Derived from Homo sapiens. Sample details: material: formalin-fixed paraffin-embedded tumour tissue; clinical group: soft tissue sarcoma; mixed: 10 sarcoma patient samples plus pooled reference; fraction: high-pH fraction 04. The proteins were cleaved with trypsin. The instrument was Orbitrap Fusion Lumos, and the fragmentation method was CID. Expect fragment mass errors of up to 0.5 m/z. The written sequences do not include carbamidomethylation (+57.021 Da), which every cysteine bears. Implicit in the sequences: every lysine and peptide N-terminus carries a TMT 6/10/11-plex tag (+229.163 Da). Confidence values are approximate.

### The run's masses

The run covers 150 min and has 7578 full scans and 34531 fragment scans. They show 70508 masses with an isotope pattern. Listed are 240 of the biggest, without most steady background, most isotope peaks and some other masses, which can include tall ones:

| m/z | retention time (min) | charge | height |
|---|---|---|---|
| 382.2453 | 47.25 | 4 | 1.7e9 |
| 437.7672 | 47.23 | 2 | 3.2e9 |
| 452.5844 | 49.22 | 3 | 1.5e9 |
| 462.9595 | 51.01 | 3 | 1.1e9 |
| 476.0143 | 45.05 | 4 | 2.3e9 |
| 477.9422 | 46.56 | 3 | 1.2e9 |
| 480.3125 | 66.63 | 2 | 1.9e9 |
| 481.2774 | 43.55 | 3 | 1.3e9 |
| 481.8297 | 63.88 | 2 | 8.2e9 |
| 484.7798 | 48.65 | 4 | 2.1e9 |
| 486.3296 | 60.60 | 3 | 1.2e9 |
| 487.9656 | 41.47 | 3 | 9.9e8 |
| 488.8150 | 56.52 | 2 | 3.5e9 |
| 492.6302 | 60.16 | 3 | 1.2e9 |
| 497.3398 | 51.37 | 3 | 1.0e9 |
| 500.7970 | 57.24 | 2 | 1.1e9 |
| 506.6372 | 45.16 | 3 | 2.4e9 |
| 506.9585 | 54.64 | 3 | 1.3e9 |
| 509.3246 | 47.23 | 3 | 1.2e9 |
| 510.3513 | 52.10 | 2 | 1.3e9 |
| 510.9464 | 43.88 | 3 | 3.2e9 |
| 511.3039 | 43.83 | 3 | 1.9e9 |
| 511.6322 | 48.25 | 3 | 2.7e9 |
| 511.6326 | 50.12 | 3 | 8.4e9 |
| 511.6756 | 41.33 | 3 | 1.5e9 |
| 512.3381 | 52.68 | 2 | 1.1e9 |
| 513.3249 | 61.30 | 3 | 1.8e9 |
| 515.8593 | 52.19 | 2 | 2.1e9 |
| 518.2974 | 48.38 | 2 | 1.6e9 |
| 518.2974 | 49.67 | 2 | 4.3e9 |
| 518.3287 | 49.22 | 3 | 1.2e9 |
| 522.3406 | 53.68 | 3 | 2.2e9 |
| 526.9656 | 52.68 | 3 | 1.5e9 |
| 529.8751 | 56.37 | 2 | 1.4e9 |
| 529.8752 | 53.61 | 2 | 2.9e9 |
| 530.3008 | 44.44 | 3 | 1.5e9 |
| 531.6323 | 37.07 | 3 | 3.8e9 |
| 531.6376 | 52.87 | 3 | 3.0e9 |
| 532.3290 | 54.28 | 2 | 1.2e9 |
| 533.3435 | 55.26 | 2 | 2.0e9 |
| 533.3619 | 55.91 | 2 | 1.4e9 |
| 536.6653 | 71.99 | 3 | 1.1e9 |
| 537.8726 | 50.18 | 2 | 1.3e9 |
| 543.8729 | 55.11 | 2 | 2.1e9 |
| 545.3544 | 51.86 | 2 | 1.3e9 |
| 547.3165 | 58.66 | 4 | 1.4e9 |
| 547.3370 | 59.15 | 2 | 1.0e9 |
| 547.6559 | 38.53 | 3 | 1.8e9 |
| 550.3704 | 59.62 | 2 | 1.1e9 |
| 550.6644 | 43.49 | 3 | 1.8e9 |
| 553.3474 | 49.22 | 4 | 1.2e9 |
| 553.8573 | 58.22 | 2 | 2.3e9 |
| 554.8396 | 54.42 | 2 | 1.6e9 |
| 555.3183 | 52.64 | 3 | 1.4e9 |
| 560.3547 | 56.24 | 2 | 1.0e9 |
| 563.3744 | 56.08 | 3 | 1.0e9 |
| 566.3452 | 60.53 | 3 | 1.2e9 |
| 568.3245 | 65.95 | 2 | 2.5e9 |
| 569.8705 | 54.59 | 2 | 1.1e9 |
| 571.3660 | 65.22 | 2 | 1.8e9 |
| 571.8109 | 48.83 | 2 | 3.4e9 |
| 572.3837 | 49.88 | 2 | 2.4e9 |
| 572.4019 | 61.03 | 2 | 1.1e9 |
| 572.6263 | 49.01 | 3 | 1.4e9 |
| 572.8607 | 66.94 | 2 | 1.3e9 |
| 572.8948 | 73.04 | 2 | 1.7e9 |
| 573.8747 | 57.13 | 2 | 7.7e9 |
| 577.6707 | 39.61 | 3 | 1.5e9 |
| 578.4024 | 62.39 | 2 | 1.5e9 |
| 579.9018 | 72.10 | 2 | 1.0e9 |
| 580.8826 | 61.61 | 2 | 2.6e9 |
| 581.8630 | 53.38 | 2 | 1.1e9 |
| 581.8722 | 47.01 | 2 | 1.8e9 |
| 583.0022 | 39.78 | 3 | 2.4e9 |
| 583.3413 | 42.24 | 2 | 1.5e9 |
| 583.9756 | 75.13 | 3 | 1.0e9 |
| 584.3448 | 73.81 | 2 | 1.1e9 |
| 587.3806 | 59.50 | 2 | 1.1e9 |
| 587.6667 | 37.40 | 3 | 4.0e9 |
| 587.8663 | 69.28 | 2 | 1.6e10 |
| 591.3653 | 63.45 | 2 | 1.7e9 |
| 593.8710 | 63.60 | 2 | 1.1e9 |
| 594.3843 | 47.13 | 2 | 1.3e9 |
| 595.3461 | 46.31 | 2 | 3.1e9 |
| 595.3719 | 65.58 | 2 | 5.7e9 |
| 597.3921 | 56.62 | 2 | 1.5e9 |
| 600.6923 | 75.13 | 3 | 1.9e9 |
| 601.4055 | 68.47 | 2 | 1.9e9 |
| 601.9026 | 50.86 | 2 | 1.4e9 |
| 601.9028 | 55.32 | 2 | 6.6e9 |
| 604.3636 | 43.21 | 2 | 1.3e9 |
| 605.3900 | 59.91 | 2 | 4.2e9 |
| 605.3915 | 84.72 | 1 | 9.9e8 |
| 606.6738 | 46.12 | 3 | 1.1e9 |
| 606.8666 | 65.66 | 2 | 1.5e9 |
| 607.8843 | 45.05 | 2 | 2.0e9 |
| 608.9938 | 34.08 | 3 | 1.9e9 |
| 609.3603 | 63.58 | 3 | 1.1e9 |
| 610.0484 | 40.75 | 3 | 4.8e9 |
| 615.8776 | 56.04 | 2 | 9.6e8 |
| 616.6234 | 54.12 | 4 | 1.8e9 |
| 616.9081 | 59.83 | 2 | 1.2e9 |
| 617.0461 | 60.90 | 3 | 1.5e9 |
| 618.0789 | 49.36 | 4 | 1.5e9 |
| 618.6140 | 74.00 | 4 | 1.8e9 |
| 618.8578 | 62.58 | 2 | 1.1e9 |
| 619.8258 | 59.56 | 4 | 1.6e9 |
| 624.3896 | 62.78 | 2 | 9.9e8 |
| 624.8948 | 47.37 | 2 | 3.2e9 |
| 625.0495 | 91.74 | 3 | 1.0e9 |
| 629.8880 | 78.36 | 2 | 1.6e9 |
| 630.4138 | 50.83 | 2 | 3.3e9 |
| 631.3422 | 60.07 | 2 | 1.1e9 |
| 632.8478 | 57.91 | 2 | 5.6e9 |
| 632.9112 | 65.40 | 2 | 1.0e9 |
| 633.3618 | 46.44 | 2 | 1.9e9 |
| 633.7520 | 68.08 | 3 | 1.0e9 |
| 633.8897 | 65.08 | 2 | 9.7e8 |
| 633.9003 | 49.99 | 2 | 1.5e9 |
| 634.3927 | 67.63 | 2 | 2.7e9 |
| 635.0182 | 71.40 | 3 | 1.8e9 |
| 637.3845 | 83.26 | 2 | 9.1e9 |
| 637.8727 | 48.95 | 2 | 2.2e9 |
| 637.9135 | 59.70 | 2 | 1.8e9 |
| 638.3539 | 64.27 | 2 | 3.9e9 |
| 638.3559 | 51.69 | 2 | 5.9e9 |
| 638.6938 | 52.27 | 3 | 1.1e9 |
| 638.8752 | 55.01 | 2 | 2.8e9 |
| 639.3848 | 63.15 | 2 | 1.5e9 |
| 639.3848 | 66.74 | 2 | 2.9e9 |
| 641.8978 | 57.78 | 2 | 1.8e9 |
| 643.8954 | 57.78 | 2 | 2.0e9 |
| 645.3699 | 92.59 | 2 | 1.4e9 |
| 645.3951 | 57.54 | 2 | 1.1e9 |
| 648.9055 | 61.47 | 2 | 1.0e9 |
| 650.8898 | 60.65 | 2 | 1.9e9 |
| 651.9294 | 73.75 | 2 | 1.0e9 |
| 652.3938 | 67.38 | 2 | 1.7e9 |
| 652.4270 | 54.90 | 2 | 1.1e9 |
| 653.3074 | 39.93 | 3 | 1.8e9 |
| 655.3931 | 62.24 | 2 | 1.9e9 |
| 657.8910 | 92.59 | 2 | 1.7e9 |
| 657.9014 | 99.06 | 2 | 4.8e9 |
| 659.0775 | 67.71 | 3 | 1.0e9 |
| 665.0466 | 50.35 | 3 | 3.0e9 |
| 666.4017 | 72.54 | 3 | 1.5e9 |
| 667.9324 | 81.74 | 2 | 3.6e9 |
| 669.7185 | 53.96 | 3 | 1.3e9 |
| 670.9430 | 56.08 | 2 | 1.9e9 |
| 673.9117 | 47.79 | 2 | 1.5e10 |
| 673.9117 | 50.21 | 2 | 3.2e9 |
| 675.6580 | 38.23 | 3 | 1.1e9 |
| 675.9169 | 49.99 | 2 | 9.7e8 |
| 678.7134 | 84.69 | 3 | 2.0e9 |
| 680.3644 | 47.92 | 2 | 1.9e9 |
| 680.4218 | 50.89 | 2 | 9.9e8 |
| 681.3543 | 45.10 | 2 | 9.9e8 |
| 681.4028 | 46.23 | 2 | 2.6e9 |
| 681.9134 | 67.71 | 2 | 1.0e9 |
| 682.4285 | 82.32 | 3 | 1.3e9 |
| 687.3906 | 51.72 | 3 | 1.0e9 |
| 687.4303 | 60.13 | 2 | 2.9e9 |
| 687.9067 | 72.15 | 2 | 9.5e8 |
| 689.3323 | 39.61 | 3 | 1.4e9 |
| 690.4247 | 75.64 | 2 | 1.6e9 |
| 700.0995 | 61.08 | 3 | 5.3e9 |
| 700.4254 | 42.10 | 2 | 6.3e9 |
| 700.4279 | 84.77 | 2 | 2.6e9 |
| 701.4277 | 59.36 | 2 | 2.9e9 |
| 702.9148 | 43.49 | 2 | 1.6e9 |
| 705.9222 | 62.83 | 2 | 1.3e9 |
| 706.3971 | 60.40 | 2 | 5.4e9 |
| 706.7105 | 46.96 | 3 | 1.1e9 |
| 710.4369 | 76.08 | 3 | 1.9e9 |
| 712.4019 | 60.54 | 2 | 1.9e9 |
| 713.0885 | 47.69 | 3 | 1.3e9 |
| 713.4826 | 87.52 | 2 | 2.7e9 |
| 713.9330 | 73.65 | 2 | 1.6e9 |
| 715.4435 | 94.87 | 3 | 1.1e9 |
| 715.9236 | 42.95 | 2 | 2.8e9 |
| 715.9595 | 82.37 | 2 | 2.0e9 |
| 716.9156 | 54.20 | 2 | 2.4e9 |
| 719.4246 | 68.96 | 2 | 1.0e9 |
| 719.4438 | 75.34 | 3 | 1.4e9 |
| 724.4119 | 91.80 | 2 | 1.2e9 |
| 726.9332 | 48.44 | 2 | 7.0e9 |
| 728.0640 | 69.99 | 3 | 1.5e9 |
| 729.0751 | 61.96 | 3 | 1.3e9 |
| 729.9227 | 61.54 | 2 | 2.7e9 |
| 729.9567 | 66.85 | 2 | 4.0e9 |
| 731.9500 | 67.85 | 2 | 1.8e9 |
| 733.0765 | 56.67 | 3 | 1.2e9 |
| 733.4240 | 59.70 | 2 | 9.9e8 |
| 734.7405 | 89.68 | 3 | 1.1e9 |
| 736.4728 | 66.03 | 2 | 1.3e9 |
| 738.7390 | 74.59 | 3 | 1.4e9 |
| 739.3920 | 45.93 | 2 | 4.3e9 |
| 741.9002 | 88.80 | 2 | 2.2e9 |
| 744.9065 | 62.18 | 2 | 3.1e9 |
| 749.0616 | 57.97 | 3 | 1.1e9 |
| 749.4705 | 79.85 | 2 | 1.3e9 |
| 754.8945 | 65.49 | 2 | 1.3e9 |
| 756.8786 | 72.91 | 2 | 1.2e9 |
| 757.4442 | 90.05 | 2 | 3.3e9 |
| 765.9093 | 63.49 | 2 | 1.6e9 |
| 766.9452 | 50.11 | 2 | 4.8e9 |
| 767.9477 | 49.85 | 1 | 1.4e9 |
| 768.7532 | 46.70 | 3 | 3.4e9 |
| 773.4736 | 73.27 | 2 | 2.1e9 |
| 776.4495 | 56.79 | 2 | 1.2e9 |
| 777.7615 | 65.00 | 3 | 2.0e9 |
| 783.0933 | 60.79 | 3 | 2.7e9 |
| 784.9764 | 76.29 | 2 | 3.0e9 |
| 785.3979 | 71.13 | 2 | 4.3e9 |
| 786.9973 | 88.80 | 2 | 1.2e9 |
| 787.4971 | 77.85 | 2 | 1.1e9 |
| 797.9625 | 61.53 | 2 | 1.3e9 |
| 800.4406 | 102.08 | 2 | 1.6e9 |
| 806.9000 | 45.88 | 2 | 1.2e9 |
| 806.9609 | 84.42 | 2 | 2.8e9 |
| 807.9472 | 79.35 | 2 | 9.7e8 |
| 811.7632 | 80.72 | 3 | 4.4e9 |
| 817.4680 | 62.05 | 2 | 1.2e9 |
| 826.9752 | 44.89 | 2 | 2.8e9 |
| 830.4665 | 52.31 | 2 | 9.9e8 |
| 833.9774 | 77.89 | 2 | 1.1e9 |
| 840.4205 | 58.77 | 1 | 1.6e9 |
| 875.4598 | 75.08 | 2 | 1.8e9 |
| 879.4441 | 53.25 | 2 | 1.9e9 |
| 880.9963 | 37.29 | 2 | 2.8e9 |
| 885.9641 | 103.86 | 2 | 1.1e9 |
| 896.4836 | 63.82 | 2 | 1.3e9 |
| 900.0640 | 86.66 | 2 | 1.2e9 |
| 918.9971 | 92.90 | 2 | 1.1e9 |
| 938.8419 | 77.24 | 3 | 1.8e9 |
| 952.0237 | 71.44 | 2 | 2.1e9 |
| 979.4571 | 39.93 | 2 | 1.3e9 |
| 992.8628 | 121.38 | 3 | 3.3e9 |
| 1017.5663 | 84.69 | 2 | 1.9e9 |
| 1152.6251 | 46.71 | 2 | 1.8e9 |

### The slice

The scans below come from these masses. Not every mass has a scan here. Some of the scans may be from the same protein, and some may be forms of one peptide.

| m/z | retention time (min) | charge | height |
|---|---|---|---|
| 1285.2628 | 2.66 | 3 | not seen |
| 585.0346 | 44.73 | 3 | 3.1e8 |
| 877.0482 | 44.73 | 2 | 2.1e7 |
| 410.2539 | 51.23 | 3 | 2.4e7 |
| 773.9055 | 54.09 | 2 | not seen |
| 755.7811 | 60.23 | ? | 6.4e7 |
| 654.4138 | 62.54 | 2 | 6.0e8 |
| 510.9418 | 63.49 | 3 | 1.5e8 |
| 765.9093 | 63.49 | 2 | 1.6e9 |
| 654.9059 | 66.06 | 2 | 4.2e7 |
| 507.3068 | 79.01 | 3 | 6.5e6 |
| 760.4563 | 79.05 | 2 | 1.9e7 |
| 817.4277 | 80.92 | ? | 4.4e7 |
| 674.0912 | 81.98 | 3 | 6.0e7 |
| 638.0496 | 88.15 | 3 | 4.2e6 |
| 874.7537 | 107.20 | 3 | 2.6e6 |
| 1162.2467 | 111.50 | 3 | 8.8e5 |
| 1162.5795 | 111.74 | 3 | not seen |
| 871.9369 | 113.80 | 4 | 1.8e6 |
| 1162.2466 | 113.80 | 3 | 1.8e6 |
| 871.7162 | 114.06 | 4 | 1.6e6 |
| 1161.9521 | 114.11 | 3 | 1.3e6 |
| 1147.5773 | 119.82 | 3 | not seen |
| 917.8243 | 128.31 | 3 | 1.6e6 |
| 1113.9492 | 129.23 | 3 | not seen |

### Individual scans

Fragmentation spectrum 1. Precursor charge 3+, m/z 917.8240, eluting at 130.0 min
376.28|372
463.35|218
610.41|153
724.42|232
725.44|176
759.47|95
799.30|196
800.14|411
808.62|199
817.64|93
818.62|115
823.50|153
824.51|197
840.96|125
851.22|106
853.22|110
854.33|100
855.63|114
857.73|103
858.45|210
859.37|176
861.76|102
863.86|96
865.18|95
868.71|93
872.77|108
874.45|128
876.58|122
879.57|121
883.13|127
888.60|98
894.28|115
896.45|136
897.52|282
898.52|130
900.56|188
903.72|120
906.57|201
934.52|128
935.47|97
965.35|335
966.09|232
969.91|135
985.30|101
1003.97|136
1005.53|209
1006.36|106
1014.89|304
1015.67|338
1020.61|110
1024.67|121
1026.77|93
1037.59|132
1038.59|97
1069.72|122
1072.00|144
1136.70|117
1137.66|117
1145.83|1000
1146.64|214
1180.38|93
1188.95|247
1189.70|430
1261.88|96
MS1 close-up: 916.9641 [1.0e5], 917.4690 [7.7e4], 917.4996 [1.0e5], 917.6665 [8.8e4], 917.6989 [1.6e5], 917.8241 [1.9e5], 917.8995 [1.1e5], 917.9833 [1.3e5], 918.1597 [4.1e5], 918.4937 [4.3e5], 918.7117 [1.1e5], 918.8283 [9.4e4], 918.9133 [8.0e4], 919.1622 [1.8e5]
Fragment assignments: 376.28 -> y1, 463.35 -> y2, 610.41 -> y3, 724.42 -> y4, 823.50 -> y5, 1037.59 -> y7, 1136.70 -> y8, 966.09 -> y15(2+), 934.52 -> b6, 808.62 -> b12(2+), 965.35 -> b15(2+), 1014.89 -> b16(2+), 1072.00 -> b17(2+), 1020.61 -> y7-NH3, 1005.53 -> b16-H2O(2+), 906.57 -> a6 or b14-H2O(2+), 935.47 -> b6 isotope, 1038.59 -> y7 isotope
First choice: IN[Deamidated]EFSISSFCTVVDVVNFSK (80%)

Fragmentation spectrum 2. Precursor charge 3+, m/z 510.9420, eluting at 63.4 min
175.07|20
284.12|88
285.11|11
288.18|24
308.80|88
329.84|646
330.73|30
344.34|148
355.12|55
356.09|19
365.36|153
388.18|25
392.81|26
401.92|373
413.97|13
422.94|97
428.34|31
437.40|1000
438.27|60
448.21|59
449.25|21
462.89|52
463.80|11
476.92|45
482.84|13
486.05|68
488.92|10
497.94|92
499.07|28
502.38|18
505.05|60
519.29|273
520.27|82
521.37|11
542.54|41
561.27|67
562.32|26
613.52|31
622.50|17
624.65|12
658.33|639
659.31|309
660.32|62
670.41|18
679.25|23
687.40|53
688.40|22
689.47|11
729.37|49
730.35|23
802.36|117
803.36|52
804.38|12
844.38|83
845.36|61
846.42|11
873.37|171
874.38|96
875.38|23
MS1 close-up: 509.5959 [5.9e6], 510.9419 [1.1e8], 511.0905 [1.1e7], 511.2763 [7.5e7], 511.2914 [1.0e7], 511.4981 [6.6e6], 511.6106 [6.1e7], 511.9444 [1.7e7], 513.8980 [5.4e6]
Fragment assignments: 288.18 -> y2, 448.21 -> y3, 561.27 -> y4, 658.33 -> y5, 329.84 -> y5(2+), 729.37 -> y6, 365.36 -> y6(2+), 844.38 -> y7, 422.94 -> y7(2+), 388.18 -> b2, 519.29 -> b3, 308.80 -> b4(2+), 687.40 -> b5, 344.34 -> b5(2+), 802.36 -> b6, 401.92 -> b6(2+), 873.37 -> b7, 437.40 -> b7(2+), 497.94 -> y9-H2O(2+), 520.27 -> b3 isotope, 562.32 -> y4 isotope, 659.31 -> y5 isotope, 688.40 -> b5 isotope, 730.35 -> y6 isotope, 803.36 -> b6 isotope, 874.38 -> b7 isotope
First choice: SAMPADAPLCLR (99%)

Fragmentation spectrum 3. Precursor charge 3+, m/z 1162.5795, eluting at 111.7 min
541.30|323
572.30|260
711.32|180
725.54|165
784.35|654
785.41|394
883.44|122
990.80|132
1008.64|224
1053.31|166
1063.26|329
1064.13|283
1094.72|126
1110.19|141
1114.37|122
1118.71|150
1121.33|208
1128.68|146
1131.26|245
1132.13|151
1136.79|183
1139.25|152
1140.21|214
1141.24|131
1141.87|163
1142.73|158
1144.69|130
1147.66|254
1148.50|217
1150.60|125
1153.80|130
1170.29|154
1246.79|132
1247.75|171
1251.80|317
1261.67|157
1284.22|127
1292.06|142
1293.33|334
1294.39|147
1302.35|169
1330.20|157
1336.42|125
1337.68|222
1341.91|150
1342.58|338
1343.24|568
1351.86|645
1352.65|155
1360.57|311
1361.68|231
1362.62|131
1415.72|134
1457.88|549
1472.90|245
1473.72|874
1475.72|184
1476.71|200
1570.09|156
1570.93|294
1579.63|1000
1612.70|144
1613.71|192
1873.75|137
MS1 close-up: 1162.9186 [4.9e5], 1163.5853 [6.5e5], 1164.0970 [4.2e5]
Fragment assignments: 572.30 -> y4, 784.35 -> y6, 883.44 -> y7, 1147.66 -> y9, 1361.68 -> y11, 1476.71 -> y12, 1613.71 -> y13, 1873.75 -> y15, 1579.63 -> y27(2+), 1053.31 -> y27(3+), 541.30 -> b3, 725.54 -> b12(2+), 1063.26 -> b17(2+), 1170.29 -> b19(2+), 1251.80 -> b20(2+), 1302.35 -> b21(2+), 1351.86 -> b22(2+), 1457.88 -> b24(2+), 1293.33 -> b21-H2O(2+), 1342.58 -> b22-H2O(2+), 711.32 -> b5 or y17-H2O(3+), 785.41 -> y6 isotope, 1148.50 -> y9 isotope, 1362.62 -> y11 isotope
First choice: VPDGLPSALEQLYMEHN[Deamidated]N[Deamidated]VYTVPDSYFR (45%); alternatively VPDGLPSALEQ[Deamidated]LYMEHN[Deamidated]NVYTVPDSYFR (30%); alternatively VPDGLPSALEQ[Deamidated]LYMEHNN[Deamidated]VYTVPDSYFR (15%)
The doubt is over which residue is modified.

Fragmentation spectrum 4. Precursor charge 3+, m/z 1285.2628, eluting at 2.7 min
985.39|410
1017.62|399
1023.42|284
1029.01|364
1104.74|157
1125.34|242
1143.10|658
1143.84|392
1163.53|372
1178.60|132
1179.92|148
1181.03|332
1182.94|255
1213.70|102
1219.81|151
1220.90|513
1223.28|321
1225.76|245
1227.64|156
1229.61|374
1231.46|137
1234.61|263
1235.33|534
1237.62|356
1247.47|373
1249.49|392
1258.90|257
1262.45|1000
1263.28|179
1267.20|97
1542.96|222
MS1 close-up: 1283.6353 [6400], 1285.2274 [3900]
Fragment assignments: none
First choice: not identified

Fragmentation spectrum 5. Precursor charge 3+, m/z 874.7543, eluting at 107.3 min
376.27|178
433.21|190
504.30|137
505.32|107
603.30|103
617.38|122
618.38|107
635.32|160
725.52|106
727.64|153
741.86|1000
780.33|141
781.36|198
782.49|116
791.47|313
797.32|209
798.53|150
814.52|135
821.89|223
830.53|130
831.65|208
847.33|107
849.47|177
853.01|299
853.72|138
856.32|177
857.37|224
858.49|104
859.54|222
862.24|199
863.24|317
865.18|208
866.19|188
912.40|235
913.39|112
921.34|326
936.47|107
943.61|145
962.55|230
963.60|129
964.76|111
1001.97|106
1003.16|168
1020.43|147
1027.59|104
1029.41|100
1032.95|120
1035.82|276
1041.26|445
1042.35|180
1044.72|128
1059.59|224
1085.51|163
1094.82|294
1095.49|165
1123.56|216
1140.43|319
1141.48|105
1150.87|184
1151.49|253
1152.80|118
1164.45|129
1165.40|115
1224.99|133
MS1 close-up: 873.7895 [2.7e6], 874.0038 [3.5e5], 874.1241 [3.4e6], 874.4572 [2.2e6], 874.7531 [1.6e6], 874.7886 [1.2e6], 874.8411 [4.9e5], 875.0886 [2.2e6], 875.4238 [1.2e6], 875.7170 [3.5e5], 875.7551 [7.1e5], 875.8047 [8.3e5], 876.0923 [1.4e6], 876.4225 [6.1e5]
Fragment assignments: 797.32 -> y6, 912.40 -> y7, 1041.26 -> y8, 1140.43 -> y9, 635.32 -> b3, 849.47 -> b5, 962.55 -> b6, 741.86 -> b10(2+), 791.47 -> b11(2+), 1085.51 -> b16(2+), 1151.49 -> b17(2+), 1059.59 -> b7-NH3, 913.39 -> y7 isotope, 963.60 -> b6 isotope, 1042.35 -> y8 isotope, 1141.48 -> y9 isotope
First choice: ELYTLLNENYVEDDDNMFR (90%)

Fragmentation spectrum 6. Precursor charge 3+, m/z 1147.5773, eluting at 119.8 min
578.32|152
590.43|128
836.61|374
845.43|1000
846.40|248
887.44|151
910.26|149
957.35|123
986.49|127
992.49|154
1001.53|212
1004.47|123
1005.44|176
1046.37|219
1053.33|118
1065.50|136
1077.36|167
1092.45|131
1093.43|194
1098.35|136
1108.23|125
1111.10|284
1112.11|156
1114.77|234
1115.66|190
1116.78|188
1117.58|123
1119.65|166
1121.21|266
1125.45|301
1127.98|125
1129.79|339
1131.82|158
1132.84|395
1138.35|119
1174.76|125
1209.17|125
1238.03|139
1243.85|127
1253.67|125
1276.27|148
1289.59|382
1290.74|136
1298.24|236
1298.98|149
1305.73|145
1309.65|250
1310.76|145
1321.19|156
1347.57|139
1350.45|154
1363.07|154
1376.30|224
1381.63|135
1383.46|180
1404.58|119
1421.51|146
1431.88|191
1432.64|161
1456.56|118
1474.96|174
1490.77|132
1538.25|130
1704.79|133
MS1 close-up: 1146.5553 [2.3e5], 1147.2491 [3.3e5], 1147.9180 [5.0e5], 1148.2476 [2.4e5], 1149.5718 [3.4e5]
Fragment assignments: 578.32 -> y3, 845.43 -> y6, 1005.44 -> y7, 1092.45 -> y8, 1350.45 -> y10, 1421.51 -> y11, 986.49 -> b9, 836.61 -> b15(2+), 910.26 -> b16(2+), 1174.76 -> b21(2+), 1298.24 -> b23(2+), 1431.88 -> b26(2+), 1404.58 -> y11-NH3, 1209.17 -> b22-H2O(2+), 846.40 -> y6 isotope
First choice: QSGGSVGALEELENAFSLAEESCPGISDK as its M+1 isotope (65%); alternatively QSGGSVGALEELEN[Deamidated]AFSLAEESCPGISDK (20%)

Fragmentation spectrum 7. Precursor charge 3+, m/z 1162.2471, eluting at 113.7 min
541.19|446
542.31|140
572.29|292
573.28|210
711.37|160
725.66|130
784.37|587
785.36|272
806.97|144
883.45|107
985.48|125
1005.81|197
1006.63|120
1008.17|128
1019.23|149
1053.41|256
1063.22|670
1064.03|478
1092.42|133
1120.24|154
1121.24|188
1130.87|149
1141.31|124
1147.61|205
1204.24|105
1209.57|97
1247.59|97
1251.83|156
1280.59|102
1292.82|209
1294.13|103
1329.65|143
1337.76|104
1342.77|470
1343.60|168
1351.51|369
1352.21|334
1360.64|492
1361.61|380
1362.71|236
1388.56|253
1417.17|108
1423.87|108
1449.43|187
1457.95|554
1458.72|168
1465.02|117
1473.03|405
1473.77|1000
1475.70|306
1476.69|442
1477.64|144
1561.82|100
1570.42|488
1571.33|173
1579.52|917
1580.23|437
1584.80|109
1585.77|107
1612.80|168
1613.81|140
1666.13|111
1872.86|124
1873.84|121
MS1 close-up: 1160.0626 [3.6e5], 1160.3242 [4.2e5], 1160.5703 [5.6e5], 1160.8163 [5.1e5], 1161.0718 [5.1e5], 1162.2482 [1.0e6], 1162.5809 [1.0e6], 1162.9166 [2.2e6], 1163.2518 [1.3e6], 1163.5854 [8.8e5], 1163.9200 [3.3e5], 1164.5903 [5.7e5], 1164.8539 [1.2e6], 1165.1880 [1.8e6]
Fragment assignments: 572.29 -> y4, 784.37 -> y6, 883.45 -> y7, 1147.61 -> y9, 1360.64 -> y11, 1475.70 -> y12, 1872.86 -> y15, 1473.03 -> y25(2+), 541.19 -> b3, 711.37 -> b5, 1005.81 -> b16(2+), 1063.22 -> b17(2+), 1120.24 -> b18(2+), 1351.51 -> b22(2+), 1292.82 -> b21-H2O(2+), 806.97 -> y13(2+) or b13(2+), 1612.80 -> y13 or b13, 542.31 -> b3 isotope, 785.36 -> y6 isotope, 1361.61 -> y11 isotope, 1873.84 -> y15 isotope
First choice: VPDGLPSALEQLYMEHN[Deamidated]NVYTVPDSYFR (80%); alternatively VPDGLPSALEQLYMEHNN[Deamidated]VYTVPDSYFR (5%)
The doubt is over which residue is modified.

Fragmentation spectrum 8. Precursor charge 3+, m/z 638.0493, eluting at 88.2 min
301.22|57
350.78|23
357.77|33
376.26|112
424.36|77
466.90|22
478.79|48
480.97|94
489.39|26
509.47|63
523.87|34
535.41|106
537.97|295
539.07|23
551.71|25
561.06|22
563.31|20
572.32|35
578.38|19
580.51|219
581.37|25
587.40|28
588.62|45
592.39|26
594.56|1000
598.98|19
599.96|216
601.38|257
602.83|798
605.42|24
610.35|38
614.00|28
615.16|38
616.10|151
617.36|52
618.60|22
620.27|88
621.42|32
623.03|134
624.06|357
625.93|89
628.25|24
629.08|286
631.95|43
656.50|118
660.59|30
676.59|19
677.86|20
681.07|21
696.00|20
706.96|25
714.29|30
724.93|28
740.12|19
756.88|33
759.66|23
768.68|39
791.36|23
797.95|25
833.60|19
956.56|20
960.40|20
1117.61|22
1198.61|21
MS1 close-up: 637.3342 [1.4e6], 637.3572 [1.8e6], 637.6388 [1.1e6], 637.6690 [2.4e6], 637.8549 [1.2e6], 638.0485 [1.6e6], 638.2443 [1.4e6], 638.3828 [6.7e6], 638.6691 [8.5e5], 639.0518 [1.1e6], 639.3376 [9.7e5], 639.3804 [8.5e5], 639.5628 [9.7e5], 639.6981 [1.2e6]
Fragment assignments: 376.26 -> y1, 601.38 -> y3, 535.41 -> b8(2+), 1198.61 -> b9, 599.96 -> b9(2+), 656.50 -> b10(2+), 625.93 -> y9-H2O(2+)
First choice: LN[Deamidated]GEIQALELPQK (35%)

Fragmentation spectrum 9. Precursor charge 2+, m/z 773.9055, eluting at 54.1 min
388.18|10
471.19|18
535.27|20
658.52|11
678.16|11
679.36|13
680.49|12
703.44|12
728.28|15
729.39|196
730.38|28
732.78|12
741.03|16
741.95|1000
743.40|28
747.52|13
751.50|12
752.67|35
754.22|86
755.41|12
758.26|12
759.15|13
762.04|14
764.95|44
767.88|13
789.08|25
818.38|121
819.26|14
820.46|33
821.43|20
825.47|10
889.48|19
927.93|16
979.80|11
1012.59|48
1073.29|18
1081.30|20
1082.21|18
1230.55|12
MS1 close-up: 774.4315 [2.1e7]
Relative to scan 2, this peptide measures about 15.99 Da heavier. Shared peaks include scan 2's y6. Moved by the same mass: that scan's b3 to 535.27, b6 to 818.38.
Fragment assignments: 729.39 -> y6, 1012.59 -> y9, 535.27 -> b3, 818.38 -> b6, 764.95 -> parent-H2O(2+), 730.38 -> y6 isotope, 819.26 -> b6 isotope
First choice: SAM[Oxidation]PADAPLCLR (99%)

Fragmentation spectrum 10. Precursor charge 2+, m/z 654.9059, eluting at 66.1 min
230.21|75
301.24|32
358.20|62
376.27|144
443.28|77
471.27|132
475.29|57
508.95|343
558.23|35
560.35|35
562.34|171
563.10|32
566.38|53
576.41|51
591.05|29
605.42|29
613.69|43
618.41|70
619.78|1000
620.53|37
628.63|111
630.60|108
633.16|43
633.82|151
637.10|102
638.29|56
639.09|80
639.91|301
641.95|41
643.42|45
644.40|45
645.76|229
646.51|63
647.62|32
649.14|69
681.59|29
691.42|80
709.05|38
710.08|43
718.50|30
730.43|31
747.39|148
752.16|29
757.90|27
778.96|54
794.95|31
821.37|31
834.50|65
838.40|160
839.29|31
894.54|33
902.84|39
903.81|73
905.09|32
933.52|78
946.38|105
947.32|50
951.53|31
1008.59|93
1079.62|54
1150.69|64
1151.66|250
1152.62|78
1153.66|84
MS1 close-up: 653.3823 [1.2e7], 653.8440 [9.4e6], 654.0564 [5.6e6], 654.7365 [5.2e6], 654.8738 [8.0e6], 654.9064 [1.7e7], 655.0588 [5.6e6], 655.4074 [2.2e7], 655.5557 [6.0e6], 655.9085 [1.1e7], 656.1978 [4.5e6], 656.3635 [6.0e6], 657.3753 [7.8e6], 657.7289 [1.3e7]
Fragment assignments: 376.27 -> y1, 475.29 -> y2, 562.34 -> y3, 691.42 -> y4, 838.40 -> y5, 951.53 -> y6, 1008.59 -> y7, 301.24 -> b1, 358.20 -> b2, 471.27 -> b3, 618.41 -> b4, 747.39 -> b5, 834.50 -> b6, 821.37 -> y5-NH3, 730.43 -> b5-NH3, 443.28 -> a3, 645.76 -> parent-H2O(2+), 839.29 -> y5 isotope
First choice: AGIFQ[Deamidated]SVK (99%)

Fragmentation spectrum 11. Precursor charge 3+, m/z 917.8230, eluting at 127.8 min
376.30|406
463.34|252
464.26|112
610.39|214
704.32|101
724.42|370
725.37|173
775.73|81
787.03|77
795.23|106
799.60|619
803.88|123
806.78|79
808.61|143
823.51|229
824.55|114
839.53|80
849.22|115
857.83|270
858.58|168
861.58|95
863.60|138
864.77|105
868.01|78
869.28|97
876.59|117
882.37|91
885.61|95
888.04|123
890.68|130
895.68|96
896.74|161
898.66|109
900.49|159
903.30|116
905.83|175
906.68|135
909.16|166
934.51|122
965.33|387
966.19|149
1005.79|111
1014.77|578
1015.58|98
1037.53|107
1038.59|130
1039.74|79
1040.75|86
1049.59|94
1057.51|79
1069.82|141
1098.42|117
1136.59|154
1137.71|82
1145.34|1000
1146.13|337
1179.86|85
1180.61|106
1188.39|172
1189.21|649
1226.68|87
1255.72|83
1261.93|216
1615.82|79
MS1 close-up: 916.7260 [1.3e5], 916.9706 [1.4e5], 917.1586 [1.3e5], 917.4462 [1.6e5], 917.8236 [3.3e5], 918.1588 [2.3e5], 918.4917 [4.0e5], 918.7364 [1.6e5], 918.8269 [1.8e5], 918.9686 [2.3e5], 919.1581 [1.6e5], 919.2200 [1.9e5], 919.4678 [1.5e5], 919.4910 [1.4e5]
Fragment assignments: 376.30 -> y1, 463.34 -> y2, 610.39 -> y3, 724.42 -> y4, 823.51 -> y5, 1037.53 -> y7, 1136.59 -> y8, 934.51 -> b6, 1255.72 -> b9, 1615.82 -> b12, 808.61 -> b12(2+), 965.33 -> b15(2+), 1014.77 -> b16(2+), 1145.34 -> b18(2+), 900.49 -> y14-H2O(2+), 799.60 -> b12-H2O(2+), 725.37 -> y4 isotope, 824.55 -> y5 isotope, 1137.71 -> y8 isotope
First choice: IN[Deamidated]EFSISSFCTVVDVVNFSK (90%)

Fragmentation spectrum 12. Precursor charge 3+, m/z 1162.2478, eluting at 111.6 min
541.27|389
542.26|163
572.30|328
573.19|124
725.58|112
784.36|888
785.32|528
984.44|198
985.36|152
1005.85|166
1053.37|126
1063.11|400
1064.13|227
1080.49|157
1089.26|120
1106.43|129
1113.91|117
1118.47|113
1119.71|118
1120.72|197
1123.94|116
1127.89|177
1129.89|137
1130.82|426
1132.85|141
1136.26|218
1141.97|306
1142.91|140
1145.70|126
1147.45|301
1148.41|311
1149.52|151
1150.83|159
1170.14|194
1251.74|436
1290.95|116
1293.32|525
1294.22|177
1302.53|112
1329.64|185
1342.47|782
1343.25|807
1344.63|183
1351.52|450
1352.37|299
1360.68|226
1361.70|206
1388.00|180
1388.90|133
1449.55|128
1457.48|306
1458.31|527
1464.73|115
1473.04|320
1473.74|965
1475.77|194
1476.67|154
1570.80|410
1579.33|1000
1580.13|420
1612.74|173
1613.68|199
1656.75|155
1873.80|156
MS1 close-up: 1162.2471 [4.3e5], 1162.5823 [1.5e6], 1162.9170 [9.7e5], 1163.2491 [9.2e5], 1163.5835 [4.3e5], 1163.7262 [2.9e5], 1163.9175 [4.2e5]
Fragment assignments: 572.30 -> y4, 784.36 -> y6, 984.44 -> y8, 1147.45 -> y9, 1360.68 -> y11, 1475.77 -> y12, 1612.74 -> y13, 1388.00 -> y23(2+), 1473.04 -> y25(2+), 541.27 -> b3, 725.58 -> b12(2+), 1005.85 -> b16(2+), 1063.11 -> b17(2+), 1351.52 -> b22(2+), 1457.48 -> b24(2+), 542.26 -> b3 isotope, 573.19 -> y4 isotope, 785.32 -> y6 isotope, 985.36 -> y8 isotope, 1361.70 -> y11 isotope, 1476.67 -> y12 isotope, 1613.68 -> y13 isotope
First choice: VPDGLPSALEQLYMEHN[Deamidated]NVYTVPDSYFR (75%); alternatively VPDGLPSALEQLYMEHNN[Deamidated]VYTVPDSYFR (5%)
The doubt is over which residue is modified.

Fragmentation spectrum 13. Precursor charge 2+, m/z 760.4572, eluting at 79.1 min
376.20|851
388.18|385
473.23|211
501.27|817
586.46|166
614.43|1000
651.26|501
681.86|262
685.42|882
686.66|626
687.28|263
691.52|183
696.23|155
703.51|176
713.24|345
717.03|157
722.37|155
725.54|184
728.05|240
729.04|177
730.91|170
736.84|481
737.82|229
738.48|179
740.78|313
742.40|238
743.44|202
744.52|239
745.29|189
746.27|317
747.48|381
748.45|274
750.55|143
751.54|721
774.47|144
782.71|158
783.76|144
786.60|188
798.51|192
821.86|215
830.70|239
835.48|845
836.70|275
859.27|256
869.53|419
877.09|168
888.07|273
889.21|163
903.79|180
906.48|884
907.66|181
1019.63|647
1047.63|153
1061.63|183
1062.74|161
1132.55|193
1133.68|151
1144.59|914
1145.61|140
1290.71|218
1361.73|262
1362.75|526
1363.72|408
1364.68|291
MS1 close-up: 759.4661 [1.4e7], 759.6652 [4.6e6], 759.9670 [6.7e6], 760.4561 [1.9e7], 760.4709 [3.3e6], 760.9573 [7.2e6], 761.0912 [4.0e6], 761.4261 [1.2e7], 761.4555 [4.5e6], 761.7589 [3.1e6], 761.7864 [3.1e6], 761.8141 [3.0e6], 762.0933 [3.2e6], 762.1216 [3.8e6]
Fragment assignments: 376.20 -> y1, 651.26 -> y3, 835.48 -> y5, 906.48 -> y6, 1019.63 -> y7, 1132.55 -> y8, 388.18 -> b2, 501.27 -> b3, 614.43 -> b4, 685.42 -> b5, 869.53 -> b7, 1144.59 -> b9, 738.48 -> b6-H2O, 586.46 -> a4, 473.23 -> a3 or y2-H2O, 751.54 -> parent-H2O(2+), 907.66 -> y6 isotope, 1133.68 -> y8 isotope, 1145.61 -> b9 isotope
First choice: SALIAALCDK (95%)

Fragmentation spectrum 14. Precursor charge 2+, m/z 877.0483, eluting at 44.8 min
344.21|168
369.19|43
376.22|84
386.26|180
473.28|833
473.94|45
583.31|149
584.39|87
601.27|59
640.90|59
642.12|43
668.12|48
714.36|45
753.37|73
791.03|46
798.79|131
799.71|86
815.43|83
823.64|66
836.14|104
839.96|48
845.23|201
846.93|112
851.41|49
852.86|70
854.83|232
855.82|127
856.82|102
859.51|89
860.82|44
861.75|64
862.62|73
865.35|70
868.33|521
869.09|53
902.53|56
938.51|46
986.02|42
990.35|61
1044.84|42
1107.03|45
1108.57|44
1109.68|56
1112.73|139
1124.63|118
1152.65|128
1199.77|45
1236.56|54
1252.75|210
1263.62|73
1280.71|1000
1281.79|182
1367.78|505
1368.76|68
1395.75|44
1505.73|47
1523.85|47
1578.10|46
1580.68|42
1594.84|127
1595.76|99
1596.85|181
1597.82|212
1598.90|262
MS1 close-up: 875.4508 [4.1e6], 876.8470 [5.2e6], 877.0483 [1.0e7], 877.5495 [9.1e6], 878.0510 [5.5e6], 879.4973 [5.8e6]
Fragment assignments: 376.22 -> y1, 473.28 -> y2, 601.27 -> y3, 714.36 -> y4, 815.43 -> y5, 902.53 -> y6, 1112.73 -> y8, 1199.77 -> y9, 1367.78 -> y11, 386.26 -> b1, 851.41 -> b6, 938.51 -> b7, 1152.65 -> b9, 1280.71 -> b10, 583.31 -> y3-H2O, 1263.62 -> b10-NH3, 1124.63 -> a9, 1252.75 -> y10-H2O or a10, 868.33 -> parent-H2O(2+), 1281.79 -> b10 isotope, 1368.76 -> y11 isotope
First choice: RPASPISTIQPK (99%)

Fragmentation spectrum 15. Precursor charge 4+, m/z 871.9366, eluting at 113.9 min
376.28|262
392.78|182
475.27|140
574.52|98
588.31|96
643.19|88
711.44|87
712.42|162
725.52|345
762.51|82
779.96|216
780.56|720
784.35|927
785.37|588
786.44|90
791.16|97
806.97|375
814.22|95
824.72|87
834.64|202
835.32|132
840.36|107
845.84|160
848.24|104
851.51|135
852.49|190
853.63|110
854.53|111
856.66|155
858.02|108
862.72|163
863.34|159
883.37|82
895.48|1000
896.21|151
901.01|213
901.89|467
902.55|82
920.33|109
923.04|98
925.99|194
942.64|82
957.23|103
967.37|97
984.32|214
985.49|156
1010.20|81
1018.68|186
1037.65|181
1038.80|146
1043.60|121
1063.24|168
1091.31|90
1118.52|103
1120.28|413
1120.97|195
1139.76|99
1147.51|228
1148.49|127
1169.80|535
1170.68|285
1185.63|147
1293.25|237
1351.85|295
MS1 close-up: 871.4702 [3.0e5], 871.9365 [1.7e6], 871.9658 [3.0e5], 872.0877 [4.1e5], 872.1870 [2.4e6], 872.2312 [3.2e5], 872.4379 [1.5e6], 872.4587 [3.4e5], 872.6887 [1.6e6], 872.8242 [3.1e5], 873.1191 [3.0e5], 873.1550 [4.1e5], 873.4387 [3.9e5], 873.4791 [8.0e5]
Fragment assignments: 784.35 -> y6, 392.78 -> y6(2+), 883.37 -> y7, 984.32 -> y8, 1147.51 -> y9, 1018.68 -> y16(2+), 711.44 -> b5, 895.48 -> b7, 725.52 -> b12(2+), 1063.24 -> b17(2+), 1120.28 -> b18(2+), 1169.80 -> b19(2+), 806.97 -> y13(2+) or b13(2+), 785.37 -> y6 isotope, 985.49 -> y8 isotope, 1148.49 -> y9 isotope
First choice: VPDGLPSALEQLYMEHN[Deamidated]NVYTVPDSYFR (55%); alternatively VPDGLPSALEQLYMEHNN[Deamidated]VYTVPDSYFR (20%)
The doubt is over which residue is modified.

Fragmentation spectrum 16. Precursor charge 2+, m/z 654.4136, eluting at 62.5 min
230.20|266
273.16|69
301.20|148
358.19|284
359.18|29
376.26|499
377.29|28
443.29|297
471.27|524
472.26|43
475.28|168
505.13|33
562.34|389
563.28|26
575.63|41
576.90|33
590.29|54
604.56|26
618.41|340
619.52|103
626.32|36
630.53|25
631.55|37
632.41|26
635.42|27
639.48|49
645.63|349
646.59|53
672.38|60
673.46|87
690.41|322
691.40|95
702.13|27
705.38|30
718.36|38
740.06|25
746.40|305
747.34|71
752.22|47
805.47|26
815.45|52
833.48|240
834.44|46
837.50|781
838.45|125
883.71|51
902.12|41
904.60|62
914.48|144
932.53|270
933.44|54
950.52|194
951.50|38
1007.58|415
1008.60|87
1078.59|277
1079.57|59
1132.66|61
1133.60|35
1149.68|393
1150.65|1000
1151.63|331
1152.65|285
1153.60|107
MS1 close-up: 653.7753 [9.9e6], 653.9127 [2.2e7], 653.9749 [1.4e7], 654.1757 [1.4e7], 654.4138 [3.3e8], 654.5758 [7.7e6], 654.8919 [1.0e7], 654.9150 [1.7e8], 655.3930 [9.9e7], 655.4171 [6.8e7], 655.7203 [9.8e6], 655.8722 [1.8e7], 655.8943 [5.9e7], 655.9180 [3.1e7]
Relative to scan 10, the neutral mass is about 0.98 Da lighter. Recurring here: scan 10's b1, b2, b3, b4, y1, y2 and y3.
Fragment assignments: 376.26 -> y1, 475.28 -> y2, 562.34 -> y3, 690.41 -> y4, 837.50 -> y5, 950.52 -> y6, 1007.58 -> y7, 301.20 -> b1, 358.19 -> b2, 471.27 -> b3, 618.41 -> b4, 746.40 -> b5, 833.48 -> b6, 932.53 -> b7, 672.38 -> y4-H2O, 673.46 -> y4-NH3, 815.45 -> b6-H2O, 914.48 -> b7-H2O, 273.16 -> a1, 443.29 -> a3, 805.47 -> a6, 904.60 -> a7, 645.63 -> parent-H2O(2+), 377.29 -> y1 isotope, 472.26 -> b3 isotope, 563.28 -> y3 isotope, 619.52 -> b4 isotope, 691.40 -> y4 isotope, 747.34 -> b5 isotope, 834.44 -> b6 isotope, 838.45 -> y5 isotope, 951.50 -> y6 isotope, 1008.60 -> y7 isotope
First choice: AGIFQSVK (99%)

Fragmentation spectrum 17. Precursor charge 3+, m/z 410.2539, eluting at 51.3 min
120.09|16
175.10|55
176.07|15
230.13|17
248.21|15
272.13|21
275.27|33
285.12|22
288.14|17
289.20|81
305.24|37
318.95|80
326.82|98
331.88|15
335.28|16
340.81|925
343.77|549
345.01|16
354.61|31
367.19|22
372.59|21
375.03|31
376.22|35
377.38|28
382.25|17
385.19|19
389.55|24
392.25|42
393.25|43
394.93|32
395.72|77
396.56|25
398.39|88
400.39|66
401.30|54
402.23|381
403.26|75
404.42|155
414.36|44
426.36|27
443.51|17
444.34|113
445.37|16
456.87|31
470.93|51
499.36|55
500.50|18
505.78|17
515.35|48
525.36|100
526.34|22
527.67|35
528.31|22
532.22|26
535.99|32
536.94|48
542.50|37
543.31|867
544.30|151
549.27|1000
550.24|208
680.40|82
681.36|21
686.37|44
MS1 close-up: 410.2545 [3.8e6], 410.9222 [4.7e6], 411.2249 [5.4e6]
Fragment assignments: 175.10 -> y1, 289.20 -> y2, 402.23 -> y3, 549.27 -> y4, 275.27 -> y4(2+), 686.37 -> y5, 343.77 -> y5(2+), 393.25 -> y6(2+), 444.34 -> b2, 543.31 -> b3, 680.40 -> b4, 340.81 -> b4(2+), 414.36 -> b5(2+), 470.93 -> b6(2+), 525.36 -> b3-H2O, 515.35 -> a3, 404.42 -> parent-H2O(3+), 403.26 -> y3 isotope, 445.37 -> b2 isotope, 526.34 -> b3-H2O isotope, 544.30 -> b3 isotope, 550.24 -> y4 isotope, 681.36 -> b4 isotope
First choice: ITVHFINR (99%)

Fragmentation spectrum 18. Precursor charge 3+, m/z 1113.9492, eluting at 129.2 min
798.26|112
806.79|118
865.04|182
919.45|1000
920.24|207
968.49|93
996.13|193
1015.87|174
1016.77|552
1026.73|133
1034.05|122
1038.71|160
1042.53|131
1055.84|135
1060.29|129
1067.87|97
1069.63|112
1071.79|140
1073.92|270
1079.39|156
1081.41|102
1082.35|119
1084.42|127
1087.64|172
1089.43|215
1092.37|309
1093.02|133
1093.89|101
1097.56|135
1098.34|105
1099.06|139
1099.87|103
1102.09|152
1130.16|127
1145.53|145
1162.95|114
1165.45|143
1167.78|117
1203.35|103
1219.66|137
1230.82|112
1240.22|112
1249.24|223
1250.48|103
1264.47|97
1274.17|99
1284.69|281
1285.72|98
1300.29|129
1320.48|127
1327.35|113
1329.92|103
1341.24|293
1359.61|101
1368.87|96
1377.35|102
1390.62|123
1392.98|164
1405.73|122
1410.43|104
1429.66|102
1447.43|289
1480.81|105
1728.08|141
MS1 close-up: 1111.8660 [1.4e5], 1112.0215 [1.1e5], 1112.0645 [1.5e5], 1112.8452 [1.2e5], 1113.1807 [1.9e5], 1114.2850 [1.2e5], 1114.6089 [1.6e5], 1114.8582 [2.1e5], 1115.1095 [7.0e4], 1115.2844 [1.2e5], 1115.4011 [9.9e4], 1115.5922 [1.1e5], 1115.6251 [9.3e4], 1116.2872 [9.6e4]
Fragment assignments: 1728.08 -> y14, 1145.53 -> b8, 968.49 -> b15(2+), 1249.24 -> b20(2+), 1284.69 -> b21(2+), 1341.24 -> b22(2+), 1390.62 -> b23(2+), 1447.43 -> b24(2+)
First choice: AAYSFYNVHTQTPLLDLMSDALVLAK (90%)

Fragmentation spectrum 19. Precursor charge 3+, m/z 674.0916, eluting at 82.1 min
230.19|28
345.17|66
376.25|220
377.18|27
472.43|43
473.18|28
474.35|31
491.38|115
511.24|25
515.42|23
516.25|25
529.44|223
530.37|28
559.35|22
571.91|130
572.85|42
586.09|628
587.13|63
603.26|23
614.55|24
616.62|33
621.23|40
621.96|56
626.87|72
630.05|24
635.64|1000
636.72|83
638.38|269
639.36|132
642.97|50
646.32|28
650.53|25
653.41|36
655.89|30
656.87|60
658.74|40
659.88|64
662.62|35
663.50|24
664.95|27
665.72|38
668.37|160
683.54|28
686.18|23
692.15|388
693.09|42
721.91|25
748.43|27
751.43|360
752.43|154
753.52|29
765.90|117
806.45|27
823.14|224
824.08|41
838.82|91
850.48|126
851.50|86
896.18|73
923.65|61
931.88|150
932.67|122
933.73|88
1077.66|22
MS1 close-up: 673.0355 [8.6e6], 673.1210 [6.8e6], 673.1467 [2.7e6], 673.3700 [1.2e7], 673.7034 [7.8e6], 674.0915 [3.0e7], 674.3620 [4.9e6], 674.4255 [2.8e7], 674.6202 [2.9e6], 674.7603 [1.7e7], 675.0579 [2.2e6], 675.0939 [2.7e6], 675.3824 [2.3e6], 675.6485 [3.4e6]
Fragment assignments: none
First choice: no confident match

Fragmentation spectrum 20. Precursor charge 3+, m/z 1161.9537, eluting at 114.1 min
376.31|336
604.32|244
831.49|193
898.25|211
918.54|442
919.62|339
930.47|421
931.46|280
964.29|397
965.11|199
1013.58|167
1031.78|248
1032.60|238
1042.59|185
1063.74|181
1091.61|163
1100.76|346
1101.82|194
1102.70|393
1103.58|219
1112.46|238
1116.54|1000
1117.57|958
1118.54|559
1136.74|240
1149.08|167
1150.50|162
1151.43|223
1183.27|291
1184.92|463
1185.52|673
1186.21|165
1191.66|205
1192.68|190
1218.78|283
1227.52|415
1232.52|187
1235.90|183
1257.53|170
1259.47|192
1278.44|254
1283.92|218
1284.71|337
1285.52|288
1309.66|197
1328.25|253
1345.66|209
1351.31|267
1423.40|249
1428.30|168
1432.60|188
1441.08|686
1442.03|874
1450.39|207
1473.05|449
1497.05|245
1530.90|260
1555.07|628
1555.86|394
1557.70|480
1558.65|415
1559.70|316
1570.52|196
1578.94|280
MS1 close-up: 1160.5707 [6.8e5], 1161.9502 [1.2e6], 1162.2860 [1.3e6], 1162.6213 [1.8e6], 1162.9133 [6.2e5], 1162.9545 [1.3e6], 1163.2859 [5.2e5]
Fragment assignments: 376.31 -> y1, 604.32 -> y3, 831.49 -> y5, 918.54 -> y6, 1102.70 -> y8, 964.29 -> y16(2+), 1100.76 -> y19(2+), 1184.92 -> y21(2+), 930.47 -> b7, 1116.54 -> b9, 1284.71 -> b11, 1557.70 -> b14, 1191.66 -> b22(2+), 1227.52 -> b23(2+), 1283.92 -> b24(2+), 1441.08 -> b27(2+), 1555.07 -> b29(2+), 1013.58 -> y7-H2O, 1091.61 -> y19-H2O(2+), 931.46 -> b7 isotope, 1103.58 -> y8 isotope, 1285.52 -> b11 isotope, 1558.65 -> b14 isotope
First choice: LSQSGEVGEPAGTDPGLDDLDVALSNLEVK (90%)

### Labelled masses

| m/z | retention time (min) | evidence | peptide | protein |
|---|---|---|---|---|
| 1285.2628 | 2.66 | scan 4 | not assigned | - |
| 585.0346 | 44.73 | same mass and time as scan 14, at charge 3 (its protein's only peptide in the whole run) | RPASPISTIQPK | C8G (rests on one peptide) |
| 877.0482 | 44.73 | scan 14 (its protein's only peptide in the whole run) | RPASPISTIQPK | C8G (rests on one peptide) |
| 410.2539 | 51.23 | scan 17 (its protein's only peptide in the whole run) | ITVHFINR | FDX1 (rests on one peptide) |
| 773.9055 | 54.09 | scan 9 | SAM[Oxidation]PADAPLCLR | FMOD |
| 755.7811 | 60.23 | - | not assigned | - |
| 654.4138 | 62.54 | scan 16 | AGIFQSVK | COX6C |
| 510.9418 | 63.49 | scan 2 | SAMPADAPLCLR | FMOD |
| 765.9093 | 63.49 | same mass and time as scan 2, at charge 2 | SAMPADAPLCLR | FMOD |
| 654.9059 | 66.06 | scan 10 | AGIFQ[Deamidated]SVK | COX6C |
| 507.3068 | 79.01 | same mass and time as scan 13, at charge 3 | SALIAALCDK | IRGQ |
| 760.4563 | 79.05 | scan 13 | SALIAALCDK | IRGQ |
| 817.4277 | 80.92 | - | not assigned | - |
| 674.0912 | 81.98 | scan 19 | not assigned | - |
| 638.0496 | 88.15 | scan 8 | LN[Deamidated]GEIQALELPQK (only a guess) | APOB, if the peptide is right |
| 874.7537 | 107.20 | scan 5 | ELYTLLNENYVEDDDNMFR | NMT1 (or a close relative) |
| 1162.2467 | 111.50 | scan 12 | VPDGLPSALEQLYMEHN[Deamidated]NVYTVPDSYFR (uncertain) | FMOD, if the peptide is right |
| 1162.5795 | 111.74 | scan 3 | VPDGLPSALEQLYMEHN[Deamidated]N[Deamidated]VYTVPDSYFR (site uncertain) | FMOD |
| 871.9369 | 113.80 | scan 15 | VPDGLPSALEQLYMEHN[Deamidated]NVYTVPDSYFR (uncertain) | FMOD, if the peptide is right |
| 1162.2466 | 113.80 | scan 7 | VPDGLPSALEQLYMEHN[Deamidated]NVYTVPDSYFR (site uncertain) | FMOD |
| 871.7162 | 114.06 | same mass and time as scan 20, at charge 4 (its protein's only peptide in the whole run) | LSQSGEVGEPAGTDPGLDDLDVALSNLEVK | FERMT3 (rests on one peptide) |
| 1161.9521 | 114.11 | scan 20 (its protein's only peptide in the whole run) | LSQSGEVGEPAGTDPGLDDLDVALSNLEVK | FERMT3 (rests on one peptide) |
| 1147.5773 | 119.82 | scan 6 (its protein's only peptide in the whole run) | QSGGSVGALEELENAFSLAEESCPGISDK as its M+1 isotope (modification uncertain) | STK25 (rests on one peptide) |
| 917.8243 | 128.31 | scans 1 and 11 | IN[Deamidated]EFSISSFCTVVDVVNFSK | FMOD |
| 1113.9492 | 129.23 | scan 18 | AAYSFYNVHTQTPLLDLMSDALVLAK | NMT1 |

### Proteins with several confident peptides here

- Scans 2, 3, 7, 9 and 11: 3 peptides of Fibromodulin (FMOD, Q06828). These scans cover residues 238-265, 325-344 and 358-369 of its 376 residues. Scans 1, 12 and 15 may belong here too.
- Scans 5 and 18: 2 peptides of Glycylpeptide N-tetradecanoyltransferase 1 (NMT1, P30419). These scans cover residues 171-189 and 418-443 of its 496 residues. 1 of the peptides could also come from a close relative.